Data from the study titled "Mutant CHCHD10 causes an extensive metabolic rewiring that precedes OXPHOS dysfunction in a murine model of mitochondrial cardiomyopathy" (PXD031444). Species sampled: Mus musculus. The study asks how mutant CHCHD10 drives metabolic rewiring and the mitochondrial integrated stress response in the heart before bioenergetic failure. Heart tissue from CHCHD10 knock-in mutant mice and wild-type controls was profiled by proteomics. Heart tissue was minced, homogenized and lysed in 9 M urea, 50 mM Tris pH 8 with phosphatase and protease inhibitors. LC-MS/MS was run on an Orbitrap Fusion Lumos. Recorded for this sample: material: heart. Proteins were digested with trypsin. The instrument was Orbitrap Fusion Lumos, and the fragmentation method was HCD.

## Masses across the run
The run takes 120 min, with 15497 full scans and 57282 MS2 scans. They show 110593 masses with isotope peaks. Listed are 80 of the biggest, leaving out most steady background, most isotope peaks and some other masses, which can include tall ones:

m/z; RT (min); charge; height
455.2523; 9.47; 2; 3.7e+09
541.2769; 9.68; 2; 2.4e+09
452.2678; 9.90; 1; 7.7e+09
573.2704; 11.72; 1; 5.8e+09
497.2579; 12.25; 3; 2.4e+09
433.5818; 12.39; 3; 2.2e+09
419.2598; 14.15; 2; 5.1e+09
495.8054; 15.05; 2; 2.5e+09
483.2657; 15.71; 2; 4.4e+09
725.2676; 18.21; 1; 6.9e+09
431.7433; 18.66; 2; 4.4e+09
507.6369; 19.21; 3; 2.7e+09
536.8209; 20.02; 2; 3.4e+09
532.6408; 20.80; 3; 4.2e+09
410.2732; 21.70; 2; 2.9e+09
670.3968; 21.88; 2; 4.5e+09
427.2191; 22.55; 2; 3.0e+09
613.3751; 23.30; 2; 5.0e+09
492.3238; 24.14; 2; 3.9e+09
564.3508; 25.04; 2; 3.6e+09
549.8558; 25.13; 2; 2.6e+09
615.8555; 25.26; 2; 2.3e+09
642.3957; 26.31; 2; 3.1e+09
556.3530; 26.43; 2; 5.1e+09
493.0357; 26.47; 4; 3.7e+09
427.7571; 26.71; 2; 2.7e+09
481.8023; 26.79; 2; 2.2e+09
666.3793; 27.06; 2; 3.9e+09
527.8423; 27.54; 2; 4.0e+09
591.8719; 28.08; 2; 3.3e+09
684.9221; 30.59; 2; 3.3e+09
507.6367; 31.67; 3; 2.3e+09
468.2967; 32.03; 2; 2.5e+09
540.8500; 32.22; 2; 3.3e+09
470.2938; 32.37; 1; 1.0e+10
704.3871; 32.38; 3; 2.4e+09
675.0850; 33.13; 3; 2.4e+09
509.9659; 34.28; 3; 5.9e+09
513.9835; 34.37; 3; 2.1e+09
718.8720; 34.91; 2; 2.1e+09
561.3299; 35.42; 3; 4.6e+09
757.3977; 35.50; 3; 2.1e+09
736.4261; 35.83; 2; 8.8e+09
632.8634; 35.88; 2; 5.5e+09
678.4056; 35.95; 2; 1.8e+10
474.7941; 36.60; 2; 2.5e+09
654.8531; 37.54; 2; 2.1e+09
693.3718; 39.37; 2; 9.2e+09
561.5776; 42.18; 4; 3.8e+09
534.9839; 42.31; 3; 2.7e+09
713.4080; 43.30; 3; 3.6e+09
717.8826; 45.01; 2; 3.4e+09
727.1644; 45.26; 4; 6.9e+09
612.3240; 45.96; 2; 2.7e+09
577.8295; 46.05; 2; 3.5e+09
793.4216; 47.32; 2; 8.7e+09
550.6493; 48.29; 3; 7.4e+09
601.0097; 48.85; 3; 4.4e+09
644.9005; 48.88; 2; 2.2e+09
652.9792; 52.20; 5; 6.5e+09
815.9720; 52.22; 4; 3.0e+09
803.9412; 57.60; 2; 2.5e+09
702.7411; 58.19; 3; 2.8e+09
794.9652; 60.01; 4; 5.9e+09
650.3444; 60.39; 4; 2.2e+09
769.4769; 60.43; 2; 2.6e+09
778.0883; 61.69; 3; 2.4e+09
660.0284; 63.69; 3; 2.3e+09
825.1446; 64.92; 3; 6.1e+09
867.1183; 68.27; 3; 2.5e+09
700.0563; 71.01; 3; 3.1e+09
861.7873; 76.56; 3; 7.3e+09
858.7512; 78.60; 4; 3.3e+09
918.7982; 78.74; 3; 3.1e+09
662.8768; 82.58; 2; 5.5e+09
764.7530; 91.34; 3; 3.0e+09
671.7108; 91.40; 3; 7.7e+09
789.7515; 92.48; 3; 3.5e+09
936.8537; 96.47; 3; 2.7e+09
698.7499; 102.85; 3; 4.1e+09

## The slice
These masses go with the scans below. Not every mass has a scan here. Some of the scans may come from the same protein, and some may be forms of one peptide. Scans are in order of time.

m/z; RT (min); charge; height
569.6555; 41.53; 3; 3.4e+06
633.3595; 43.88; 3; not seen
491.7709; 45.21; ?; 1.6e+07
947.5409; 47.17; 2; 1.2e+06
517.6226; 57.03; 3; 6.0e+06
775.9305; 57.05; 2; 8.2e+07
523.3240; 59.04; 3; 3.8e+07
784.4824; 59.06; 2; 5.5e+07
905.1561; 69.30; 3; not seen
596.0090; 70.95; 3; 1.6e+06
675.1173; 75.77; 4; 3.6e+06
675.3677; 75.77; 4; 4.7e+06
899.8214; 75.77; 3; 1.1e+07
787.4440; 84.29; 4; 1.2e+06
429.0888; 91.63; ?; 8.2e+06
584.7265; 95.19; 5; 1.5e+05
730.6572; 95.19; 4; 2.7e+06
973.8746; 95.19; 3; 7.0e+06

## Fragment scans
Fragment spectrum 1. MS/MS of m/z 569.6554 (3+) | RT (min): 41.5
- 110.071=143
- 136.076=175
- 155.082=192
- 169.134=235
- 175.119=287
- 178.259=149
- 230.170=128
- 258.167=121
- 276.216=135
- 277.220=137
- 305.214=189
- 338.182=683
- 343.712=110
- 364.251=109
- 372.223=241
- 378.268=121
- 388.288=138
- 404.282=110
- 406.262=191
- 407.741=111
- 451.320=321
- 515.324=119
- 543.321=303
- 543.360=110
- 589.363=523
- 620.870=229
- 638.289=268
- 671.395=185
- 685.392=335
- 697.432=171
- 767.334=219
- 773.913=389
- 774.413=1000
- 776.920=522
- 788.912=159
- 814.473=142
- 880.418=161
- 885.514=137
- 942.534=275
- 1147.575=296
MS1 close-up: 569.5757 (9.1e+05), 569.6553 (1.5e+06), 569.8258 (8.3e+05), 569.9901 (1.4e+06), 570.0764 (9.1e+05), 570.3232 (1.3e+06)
What it could be: {"[TMTpro]-RVPGLIEGNEYR": "98%"}
Protein: Titin (Ttn, A2ASS6)
Fragment assignments: 175.119 y1; 338.182 y2; 638.289 y5; 767.334 y6; 880.418 y7; 1147.575 y10; 620.870 b9^2+; 685.392 b10^2+; 543.360 b2-17; 697.432 b4-17; 136.076 immonium Y; 305.214 whole tag

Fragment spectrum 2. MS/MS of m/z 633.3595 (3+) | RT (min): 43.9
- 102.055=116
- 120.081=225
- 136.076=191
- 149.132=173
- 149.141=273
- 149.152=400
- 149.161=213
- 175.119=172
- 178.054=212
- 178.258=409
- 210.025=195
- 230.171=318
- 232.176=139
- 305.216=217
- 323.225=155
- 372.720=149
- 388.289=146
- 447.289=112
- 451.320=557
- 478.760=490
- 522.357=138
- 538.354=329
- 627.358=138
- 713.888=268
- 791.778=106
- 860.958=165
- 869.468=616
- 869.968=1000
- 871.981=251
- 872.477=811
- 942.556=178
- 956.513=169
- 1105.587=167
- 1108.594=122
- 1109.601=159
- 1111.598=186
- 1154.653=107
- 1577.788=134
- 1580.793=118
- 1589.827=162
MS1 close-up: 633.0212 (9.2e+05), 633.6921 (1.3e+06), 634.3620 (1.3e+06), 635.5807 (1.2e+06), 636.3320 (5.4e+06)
What it could be: {"[TMTpro]-GRPEPDITW[Trp->Kynurenin]SK[TMTpro]": "40%", "none of these": "60%"}
Protein: Titin (Ttn, A2ASS6), if the peptide is right
Fragment assignments: 451.320 y1; 538.354 y2; 942.556 y5; 372.720 b4^2+; 956.513 b6; 478.760 b6^2+; 627.358 prec-18^3+; 102.055 immonium E; 305.216 whole tag

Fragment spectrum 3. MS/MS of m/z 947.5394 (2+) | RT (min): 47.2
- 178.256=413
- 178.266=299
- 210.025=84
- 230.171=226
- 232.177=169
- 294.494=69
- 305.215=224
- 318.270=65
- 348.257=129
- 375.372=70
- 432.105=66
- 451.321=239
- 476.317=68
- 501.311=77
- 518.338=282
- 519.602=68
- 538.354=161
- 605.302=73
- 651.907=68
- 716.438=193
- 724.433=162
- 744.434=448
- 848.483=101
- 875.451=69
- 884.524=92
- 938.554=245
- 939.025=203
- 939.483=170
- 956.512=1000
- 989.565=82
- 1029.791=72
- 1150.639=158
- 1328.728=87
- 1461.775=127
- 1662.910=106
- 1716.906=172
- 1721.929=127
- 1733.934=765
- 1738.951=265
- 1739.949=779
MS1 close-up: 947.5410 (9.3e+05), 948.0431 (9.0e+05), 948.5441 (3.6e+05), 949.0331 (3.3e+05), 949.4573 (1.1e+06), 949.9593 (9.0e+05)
What it could be: {"[TMTpro]-GRPEPDITWSK[TMTpro]": "99%"}
Protein: Titin (Ttn, A2ASS6)
Fragment assignments: 451.321 y1; 538.354 y2; 724.433 y3; 1150.639 y7; 518.338 b2; 744.434 b4; 956.512 b6; 501.311 b2-17; 939.483 b6-17; 716.438 a4; 939.025 prec-17^2+; 305.215 whole tag

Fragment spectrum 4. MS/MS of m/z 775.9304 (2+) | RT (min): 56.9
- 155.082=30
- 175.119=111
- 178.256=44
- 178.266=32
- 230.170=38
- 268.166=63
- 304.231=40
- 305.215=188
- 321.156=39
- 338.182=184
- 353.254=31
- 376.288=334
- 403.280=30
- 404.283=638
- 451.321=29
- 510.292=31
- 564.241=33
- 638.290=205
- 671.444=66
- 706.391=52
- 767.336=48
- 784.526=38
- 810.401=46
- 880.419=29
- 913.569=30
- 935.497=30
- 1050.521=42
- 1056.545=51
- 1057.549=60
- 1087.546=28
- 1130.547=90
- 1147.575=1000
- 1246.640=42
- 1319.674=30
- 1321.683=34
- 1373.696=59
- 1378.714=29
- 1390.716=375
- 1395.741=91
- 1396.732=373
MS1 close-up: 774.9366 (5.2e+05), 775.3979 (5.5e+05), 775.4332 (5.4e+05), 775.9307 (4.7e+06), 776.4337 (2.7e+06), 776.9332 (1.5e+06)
Against scan 1, the neutral mass is about 156.10 Da lighter. The peaks in common include that scan's y1, y2, y5, y6, y7 and y10.
What it could be: {"[TMTpro]-VPGLIEGNEYR": "99%"}
Protein: Titin (Ttn, A2ASS6)
Fragment assignments: 175.119 y1; 338.182 y2; 638.290 y5; 767.336 y6; 880.419 y7; 1050.521 y9; 1147.575 y10; 404.283 b1; 671.444 b4; 784.526 b5; 913.569 b6; 321.156 y2-17; 564.241 y4-17; 1130.547 y10-17; 376.288 a1; 155.082 int PG; 268.166 int PGL; 510.292 int PGLIE; 305.215 whole tag

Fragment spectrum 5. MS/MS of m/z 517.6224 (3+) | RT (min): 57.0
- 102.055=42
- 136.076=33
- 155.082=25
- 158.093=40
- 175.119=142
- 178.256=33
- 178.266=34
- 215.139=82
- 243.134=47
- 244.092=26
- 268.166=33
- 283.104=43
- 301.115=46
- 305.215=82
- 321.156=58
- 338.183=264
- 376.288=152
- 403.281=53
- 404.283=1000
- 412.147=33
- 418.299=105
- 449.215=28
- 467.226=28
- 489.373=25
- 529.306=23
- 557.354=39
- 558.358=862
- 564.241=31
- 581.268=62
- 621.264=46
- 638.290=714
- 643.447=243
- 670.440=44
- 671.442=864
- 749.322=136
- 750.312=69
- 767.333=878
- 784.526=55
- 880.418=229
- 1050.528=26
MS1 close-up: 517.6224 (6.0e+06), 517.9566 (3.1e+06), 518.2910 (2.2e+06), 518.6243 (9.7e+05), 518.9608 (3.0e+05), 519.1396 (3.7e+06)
Same neutral mass as scan 4, at another charge and at about the same time. Recurring here: scan 4's b4, b5, y1, y2, y5, y6, y7 and y9.
What it could be: {"[TMTpro]-VPGLIEGNEYR": "99%"}
Protein: Titin (Ttn, A2ASS6)
Fragment assignments: 175.119 y1; 338.183 y2; 467.226 y3; 581.268 y4; 638.290 y5; 767.333 y6; 880.418 y7; 1050.528 y9; 404.283 b1; 558.358 b3; 671.442 b4; 784.526 b5; 158.093 y1-17; 321.156 y2-17; 449.215 y3-18; 564.241 y4-17; 621.264 y5-17; 749.322 y6-18; 750.312 y6-17; 376.288 a1; 643.447 a4; 155.082 int PG; 215.139 int IE-28; 243.134 int IE; 244.092 int NE; 268.166 int PGL; 283.104 int EGN-18; 301.115 int EGN; 102.055 immonium E; 136.076 immonium Y; 305.215 whole tag

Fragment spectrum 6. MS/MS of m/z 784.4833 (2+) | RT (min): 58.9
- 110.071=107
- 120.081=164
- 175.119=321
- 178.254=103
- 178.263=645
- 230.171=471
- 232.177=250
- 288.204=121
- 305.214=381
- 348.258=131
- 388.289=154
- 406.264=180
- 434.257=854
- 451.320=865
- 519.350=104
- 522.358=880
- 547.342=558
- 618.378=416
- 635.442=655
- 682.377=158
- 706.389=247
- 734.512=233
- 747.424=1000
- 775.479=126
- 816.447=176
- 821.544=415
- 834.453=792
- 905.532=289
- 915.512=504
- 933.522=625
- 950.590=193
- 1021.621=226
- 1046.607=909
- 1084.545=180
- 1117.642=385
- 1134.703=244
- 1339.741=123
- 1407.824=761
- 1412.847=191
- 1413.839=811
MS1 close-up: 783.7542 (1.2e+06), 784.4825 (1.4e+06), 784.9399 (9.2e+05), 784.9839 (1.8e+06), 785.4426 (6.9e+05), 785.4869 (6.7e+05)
What it could be: {"[TMTpro]-ELAESVIAK[TMTpro]": "99%"}
Protein: Titin (Ttn, A2ASS6)
Fragment assignments: 451.320 y1; 522.358 y2; 635.442 y3; 734.512 y4; 821.544 y5; 950.590 y6; 1021.621 y7; 1134.703 y8; 434.257 b1; 547.342 b2; 618.378 b3; 747.424 b4; 834.453 b5; 933.522 b6; 1046.607 b7; 1117.642 b8; 816.447 b5-18; 915.512 b6-18; 406.264 a1; 519.350 a2; 905.532 a6; 775.479 prec-18^2+; 305.214 whole tag

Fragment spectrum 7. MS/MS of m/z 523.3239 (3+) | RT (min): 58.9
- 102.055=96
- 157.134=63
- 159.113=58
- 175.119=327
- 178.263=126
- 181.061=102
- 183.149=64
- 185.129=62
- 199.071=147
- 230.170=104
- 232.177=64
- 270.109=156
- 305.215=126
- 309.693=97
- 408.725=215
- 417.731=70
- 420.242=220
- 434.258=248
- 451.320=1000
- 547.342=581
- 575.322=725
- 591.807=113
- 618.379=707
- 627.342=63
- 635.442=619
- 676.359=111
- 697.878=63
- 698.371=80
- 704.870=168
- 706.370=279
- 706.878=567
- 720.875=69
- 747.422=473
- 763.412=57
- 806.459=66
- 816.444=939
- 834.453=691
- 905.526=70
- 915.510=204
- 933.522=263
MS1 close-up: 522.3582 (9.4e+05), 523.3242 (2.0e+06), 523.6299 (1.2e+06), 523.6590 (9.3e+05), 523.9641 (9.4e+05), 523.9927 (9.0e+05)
Same neutral mass as scan 6, at another charge and at about the same time. The peaks in common include that scan's b1, b2, b3, b4, b5, b6, y1 and y3.
What it could be: {"[TMTpro]-ELAESVIAK[TMTpro]": "99%"}
Protein: Titin (Ttn, A2ASS6)
Fragment assignments: 451.320 y1; 635.442 y3; 434.258 b1; 547.342 b2; 618.379 b3; 747.422 b4; 834.453 b5; 933.522 b6; 816.444 b5-18; 915.510 b6-18; 806.459 a5; 905.526 a6; 157.134 int LA-28; 185.129 int LA; 102.055 immonium E; 305.215 whole tag

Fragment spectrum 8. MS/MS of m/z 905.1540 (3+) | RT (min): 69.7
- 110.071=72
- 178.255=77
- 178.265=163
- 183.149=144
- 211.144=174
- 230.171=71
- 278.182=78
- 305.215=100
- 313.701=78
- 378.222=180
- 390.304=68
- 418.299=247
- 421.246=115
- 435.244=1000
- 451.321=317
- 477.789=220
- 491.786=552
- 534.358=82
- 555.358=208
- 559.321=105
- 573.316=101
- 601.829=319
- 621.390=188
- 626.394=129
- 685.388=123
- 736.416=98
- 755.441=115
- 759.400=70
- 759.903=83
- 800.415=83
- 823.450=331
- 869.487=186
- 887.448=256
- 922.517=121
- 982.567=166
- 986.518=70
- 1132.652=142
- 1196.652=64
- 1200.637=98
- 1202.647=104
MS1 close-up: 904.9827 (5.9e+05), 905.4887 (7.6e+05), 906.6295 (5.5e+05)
What it could be: {"[TMTpro]-IHAENLYGISDPLVSDSM[Oxidation]K[TMTpro]": "99%"}
Protein: Titin (Ttn, A2ASS6)
Fragment assignments: 451.321 y1; 685.388 y3; 800.415 y4; 887.448 y5; 986.518 y6; 1196.652 y8; 418.299 b1; 555.358 b2; 278.182 b2^2+; 626.394 b3; 313.701 b3^2+; 755.441 b4; 378.222 b4^2+; 869.487 b5; 435.244 b5^2+; 982.567 b6; 491.786 b6^2+; 573.316 b7^2+; 1202.647 b8; 601.829 b8^2+; 759.400 b11^2+; 534.358 y2-64; 621.390 y3-64; 736.416 y4-64; 823.450 y5-64; 922.517 y6-64; 1132.652 y8-64; 390.304 a1; 183.149 int PL-28; 211.144 int PL; 110.071 immonium H; 305.215 whole tag; 759.903 b11^2+ isotope

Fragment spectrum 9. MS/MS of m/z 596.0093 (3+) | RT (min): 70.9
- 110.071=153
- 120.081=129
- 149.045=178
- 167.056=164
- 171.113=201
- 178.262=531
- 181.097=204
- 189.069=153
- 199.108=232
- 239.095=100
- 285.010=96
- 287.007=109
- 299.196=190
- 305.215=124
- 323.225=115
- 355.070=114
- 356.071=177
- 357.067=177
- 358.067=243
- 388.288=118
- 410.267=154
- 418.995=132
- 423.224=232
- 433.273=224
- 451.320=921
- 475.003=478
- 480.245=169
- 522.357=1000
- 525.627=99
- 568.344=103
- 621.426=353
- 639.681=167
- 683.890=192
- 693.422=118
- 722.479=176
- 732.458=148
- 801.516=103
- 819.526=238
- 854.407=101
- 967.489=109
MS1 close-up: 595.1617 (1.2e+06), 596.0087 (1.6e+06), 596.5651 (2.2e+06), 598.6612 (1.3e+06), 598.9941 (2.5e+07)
What it could be: {"MGVGPPLDSIPTVAK[TMTpro]": "99%"}
Protein: Titin (Ttn, A2ASS6)
Fragment assignments: 451.320 y1; 522.357 y2; 621.426 y3; 722.479 y4; 819.526 y5; 410.267 y5^2+; 189.069 b2; 854.407 b9; 967.489 b10; 801.516 y5-18; 423.224 int PPLD; 305.215 whole tag

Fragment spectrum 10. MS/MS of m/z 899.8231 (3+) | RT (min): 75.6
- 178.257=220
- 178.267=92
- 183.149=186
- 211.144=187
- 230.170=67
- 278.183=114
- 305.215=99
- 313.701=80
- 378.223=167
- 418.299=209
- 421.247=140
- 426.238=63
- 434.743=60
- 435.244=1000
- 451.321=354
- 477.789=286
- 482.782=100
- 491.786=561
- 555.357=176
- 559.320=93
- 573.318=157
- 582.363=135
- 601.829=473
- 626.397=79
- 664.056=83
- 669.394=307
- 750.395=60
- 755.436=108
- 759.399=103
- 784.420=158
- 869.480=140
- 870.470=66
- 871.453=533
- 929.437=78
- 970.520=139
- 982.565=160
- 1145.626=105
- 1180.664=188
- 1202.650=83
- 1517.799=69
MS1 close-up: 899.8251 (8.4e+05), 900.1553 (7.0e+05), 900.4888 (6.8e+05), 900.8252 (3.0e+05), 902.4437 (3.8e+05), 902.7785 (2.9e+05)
Against scan 8, the neutral mass is about 15.99 Da lighter. Recurring here: scan 8's b5^2+, b6, b6^2+, b7^2+, b8, b8^2+, b11^2+ and y1. Shifted by that mass: scan 8's y3 to 669.394, y4 to 784.420, y5 to 871.453, y6 to 970.520, y8 to 1180.664.
What it could be: {"[TMTpro]-IHAENLYGISDPLVSDSMK[TMTpro]": "99%"}
Protein: Titin (Ttn, A2ASS6)
Fragment assignments: 451.321 y1; 582.363 y2; 669.394 y3; 784.420 y4; 871.453 y5; 970.520 y6; 1180.664 y8; 418.299 b1; 555.357 b2; 278.183 b2^2+; 626.397 b3; 313.701 b3^2+; 755.436 b4; 378.223 b4^2+; 869.480 b5; 435.244 b5^2+; 982.565 b6; 491.786 b6^2+; 1145.626 b7; 573.318 b7^2+; 1202.650 b8; 601.829 b8^2+; 1517.799 b11; 759.399 b11^2+; 426.238 b5-18^2+; 482.782 b6-18^2+; 750.395 b11-18^2+; 183.149 int PL-28; 211.144 int PL; 305.215 whole tag

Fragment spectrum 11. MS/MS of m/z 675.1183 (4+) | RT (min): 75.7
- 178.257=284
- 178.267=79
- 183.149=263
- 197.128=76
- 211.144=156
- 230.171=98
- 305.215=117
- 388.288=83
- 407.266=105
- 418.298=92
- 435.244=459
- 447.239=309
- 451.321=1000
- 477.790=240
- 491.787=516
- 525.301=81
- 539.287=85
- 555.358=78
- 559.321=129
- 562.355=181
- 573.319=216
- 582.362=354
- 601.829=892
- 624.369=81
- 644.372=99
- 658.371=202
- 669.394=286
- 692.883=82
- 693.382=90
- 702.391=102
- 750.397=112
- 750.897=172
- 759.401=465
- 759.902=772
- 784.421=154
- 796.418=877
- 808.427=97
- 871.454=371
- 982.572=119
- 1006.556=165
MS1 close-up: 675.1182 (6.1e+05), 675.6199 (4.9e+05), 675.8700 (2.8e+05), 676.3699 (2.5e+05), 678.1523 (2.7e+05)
Same neutral mass as scan 10, at another charge and at about the same time. The peaks in common include scan 10's b7^2+, b8^2+, b11^2+, y1, y2, y3, y4 and y5.
What it could be: {"[TMTpro]-IHAENLYGISDPLVSDSMK[TMTpro]": "99%"}
Protein: Titin (Ttn, A2ASS6)
Fragment assignments: 451.321 y1; 582.362 y2; 669.394 y3; 784.421 y4; 871.454 y5; 418.298 b1; 555.358 b2; 435.244 b5^2+; 982.572 b6; 491.787 b6^2+; 573.319 b7^2+; 601.829 b8^2+; 658.371 b9^2+; 759.401 b11^2+; 692.883 b10-18^2+; 750.397 b11-18^2+; 183.149 int PL-28; 211.144 int PL; 305.215 whole tag; 693.382 b10-18^2+ isotope; 750.897 b11-18^2+ isotope; 759.902 b11^2+ isotope

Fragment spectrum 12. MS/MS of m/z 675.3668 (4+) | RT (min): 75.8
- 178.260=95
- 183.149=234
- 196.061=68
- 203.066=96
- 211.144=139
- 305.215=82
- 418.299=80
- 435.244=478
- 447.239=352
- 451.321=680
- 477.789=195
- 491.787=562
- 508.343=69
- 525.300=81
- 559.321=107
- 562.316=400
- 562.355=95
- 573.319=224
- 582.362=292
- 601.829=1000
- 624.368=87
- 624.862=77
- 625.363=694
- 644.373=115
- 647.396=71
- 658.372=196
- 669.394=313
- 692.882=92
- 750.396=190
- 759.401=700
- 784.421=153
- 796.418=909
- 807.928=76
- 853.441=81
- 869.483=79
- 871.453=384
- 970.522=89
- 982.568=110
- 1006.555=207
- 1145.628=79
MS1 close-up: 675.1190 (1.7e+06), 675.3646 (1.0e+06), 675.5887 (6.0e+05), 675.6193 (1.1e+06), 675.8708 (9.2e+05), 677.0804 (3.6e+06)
What it could be: {"[TMTpro]-IHAENLYGISDPLVSDSMK[TMTpro] selected as M+1": "99%"}
Protein: Titin (Ttn, A2ASS6)
Fragment assignments: 451.321 y1; 582.362 y2; 669.394 y3; 784.421 y4; 871.453 y5; 970.522 y6; 418.299 b1; 869.483 b5; 435.244 b5^2+; 982.568 b6; 491.787 b6^2+; 1145.628 b7; 573.319 b7^2+; 601.829 b8^2+; 658.372 b9^2+; 759.401 b11^2+; 807.928 b12^2+; 853.441 y5-18; 692.882 b10-18^2+; 750.396 b11-18^2+; 183.149 int PL-28; 203.066 int SD; 211.144 int PL; 305.215 whole tag

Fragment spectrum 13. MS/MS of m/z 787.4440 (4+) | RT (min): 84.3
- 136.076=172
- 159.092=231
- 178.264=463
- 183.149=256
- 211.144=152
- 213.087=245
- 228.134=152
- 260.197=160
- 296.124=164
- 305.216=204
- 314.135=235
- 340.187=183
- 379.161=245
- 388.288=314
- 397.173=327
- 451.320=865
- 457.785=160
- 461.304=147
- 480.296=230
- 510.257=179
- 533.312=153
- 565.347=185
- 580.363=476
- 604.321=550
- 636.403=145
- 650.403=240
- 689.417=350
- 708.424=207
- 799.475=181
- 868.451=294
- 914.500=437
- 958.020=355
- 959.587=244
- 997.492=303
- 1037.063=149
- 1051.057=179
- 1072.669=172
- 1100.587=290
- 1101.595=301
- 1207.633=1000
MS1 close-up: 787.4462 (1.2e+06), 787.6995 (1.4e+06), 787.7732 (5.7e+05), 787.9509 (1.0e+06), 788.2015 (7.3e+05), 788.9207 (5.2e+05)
What it could be: {"VK[TMTpro]AENIIGLGLPDTTIPIEC[Carbamidomethyl]QEK[TMTpro]": "90%"}
Protein: Titin (Ttn, A2ASS6)
Fragment assignments: 451.320 y1; 580.363 y2; 708.424 y3; 868.451 y4; 997.492 y5; 1207.633 y7; 604.321 y7^2+; 959.587 b6; 480.296 b6^2+; 1072.669 b7; 565.347 b8^2+; 650.403 b10^2+; 183.149 int LP-28; 211.144 int LP; 213.087 int PD; 228.134 int NI; 296.124 int PDT-18; 314.135 int PDT; 340.187 int PIE; 305.216 whole tag

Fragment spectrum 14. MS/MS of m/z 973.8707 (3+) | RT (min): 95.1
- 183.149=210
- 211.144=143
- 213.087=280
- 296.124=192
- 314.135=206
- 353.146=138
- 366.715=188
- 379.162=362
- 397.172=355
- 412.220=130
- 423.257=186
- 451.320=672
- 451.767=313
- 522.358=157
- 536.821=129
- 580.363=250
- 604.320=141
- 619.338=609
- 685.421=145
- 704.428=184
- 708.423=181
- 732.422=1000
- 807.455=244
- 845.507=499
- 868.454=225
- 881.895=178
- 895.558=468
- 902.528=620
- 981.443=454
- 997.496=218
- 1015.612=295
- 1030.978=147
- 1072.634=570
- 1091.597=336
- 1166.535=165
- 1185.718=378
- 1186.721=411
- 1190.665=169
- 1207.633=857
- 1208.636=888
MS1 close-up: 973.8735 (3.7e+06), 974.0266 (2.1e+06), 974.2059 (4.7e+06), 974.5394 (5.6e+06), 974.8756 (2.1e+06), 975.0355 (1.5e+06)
Compared with scan 13, the neutral mass is about 227.16 Da lighter. Recurring here: that scan's y1, y2, y3, y4, y5, y7 and y7^2+. Shifted by that mass: scan 13's b6 to 732.422 (b4 here), b7 to 845.507 (b5 here).
What it could be: {"[TMTpro]-AENIIGLGLPDTTIPIEC[Carbamidomethyl]QEK[TMTpro]": "99%"}
Protein: Titin (Ttn, A2ASS6)
Fragment assignments: 451.320 y1; 580.363 y2; 708.423 y3; 868.454 y4; 997.496 y5; 1207.633 y7; 604.320 y7^2+; 619.338 b3; 732.422 b4; 845.507 b5; 902.528 b6; 1015.612 b7; 1072.634 b8; 1185.718 b9; 704.428 a4; 183.149 int LP-28; 211.144 int LP; 213.087 int PD; 296.124 int PDT-18; 314.135 int PDT; 1186.721 b9 isotope; 1208.636 y7 isotope

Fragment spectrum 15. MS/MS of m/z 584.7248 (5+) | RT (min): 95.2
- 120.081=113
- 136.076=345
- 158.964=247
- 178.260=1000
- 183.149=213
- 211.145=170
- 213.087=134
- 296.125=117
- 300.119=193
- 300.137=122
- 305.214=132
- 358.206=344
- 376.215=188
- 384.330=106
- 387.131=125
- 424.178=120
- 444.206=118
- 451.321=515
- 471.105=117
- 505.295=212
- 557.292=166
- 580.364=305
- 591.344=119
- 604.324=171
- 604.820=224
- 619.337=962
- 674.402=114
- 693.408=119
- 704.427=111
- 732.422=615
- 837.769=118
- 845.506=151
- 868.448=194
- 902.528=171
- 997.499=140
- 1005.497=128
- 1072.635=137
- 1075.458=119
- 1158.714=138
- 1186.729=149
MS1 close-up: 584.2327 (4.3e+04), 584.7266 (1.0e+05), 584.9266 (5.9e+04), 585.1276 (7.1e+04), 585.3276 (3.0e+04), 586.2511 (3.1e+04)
The same neutral mass as scan 14, in a different charge state and at about the same time. The peaks in common include that scan's b5, b6, b8, y1, y2, y4, y5 and y7^2+.
What it could be: {"[TMTpro]-AENIIGLGLPDTTIPIEC[Carbamidomethyl]QEK[TMTpro]": "99%"}
Protein: Titin (Ttn, A2ASS6)
Fragment assignments: 451.321 y1; 580.364 y2; 868.448 y4; 997.499 y5; 604.324 y7^2+; 505.295 b2; 619.337 b3; 732.422 b4; 845.506 b5; 902.528 b6; 1072.635 b8; 591.344 a3; 704.427 a4; 183.149 int LP-28; 211.145 int LP; 213.087 int PD; 305.214 whole tag; 604.820 y7^2+ isotope

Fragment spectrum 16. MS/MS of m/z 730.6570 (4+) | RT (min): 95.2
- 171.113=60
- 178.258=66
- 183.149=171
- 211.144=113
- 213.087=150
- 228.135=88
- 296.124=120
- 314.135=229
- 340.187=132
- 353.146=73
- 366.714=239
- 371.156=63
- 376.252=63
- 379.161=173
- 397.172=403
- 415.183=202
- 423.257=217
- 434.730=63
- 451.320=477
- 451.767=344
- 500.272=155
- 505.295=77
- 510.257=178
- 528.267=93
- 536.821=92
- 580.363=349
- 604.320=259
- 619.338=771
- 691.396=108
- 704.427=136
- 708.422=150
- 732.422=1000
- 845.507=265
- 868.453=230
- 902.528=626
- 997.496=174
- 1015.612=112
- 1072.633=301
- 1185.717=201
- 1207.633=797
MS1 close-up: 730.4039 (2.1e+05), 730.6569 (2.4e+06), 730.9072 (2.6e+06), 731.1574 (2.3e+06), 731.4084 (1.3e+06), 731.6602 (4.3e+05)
Same neutral mass as scan 14, at another charge and at about the same time. The peaks in common include that scan's b9, y1, y2, y3, y4, y5, y7 and y7^2+.
What it could be: {"[TMTpro]-AENIIGLGLPDTTIPIEC[Carbamidomethyl]QEK[TMTpro]": "99%"}
Protein: Titin (Ttn, A2ASS6)
Fragment assignments: 451.320 y1; 580.363 y2; 708.422 y3; 868.453 y4; 434.730 y4^2+; 997.496 y5; 1207.633 y7; 604.320 y7^2+; 376.252 b1; 505.295 b2; 619.338 b3; 732.422 b4; 845.507 b5; 902.528 b6; 1015.612 b7; 1072.633 b8; 1185.717 b9; 691.396 y3-17; 704.427 a4; 171.113 int IG; 183.149 int LP-28; 211.144 int LP; 213.087 int PD; 228.135 int NI; 296.124 int PDT-18; 314.135 int PDT; 340.187 int PIE; 415.183 int PDTT; 528.267 int PDTTI

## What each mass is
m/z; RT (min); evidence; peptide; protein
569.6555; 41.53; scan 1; [TMTpro]-RVPGLIEGNEYR; Ttn
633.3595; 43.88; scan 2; [TMTpro]-GRPEPDITW[Trp->Kynurenin]SK[TMTpro] (only a guess); Ttn, if the peptide is right
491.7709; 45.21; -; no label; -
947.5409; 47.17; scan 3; [TMTpro]-GRPEPDITWSK[TMTpro]; Ttn
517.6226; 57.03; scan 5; [TMTpro]-VPGLIEGNEYR; Ttn
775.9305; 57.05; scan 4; [TMTpro]-VPGLIEGNEYR; Ttn
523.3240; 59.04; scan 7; [TMTpro]-ELAESVIAK[TMTpro]; Ttn
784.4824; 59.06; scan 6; [TMTpro]-ELAESVIAK[TMTpro]; Ttn
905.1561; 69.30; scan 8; [TMTpro]-IHAENLYGISDPLVSDSM[Oxidation]K[TMTpro]; Ttn
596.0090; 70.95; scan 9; MGVGPPLDSIPTVAK[TMTpro]; Ttn
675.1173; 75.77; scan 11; [TMTpro]-IHAENLYGISDPLVSDSMK[TMTpro]; Ttn
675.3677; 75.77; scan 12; [TMTpro]-IHAENLYGISDPLVSDSMK[TMTpro] selected as M+1; Ttn
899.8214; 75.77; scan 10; [TMTpro]-IHAENLYGISDPLVSDSMK[TMTpro]; Ttn
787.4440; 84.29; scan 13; VK[TMTpro]AENIIGLGLPDTTIPIEC[Carbamidomethyl]QEK[TMTpro]; Ttn
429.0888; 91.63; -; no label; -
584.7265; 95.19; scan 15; [TMTpro]-AENIIGLGLPDTTIPIEC[Carbamidomethyl]QEK[TMTpro]; Ttn
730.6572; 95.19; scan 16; [TMTpro]-AENIIGLGLPDTTIPIEC[Carbamidomethyl]QEK[TMTpro]; Ttn
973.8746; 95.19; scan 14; [TMTpro]-AENIIGLGLPDTTIPIEC[Carbamidomethyl]QEK[TMTpro]; Ttn

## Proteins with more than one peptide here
- Scans 1, 3, 4, 5, 6, 7, 8, 9, 10, 11, 12, 13, 14, 15 and 16: 8 peptides of Titin (Ttn, A2ASS6). These scans cover residues 18775-18793, 19271-19293, 19473-19487, 19654-19665, 19681-19689 and 19723-19733 of its 35213 residues. Scan 2 may belong here too.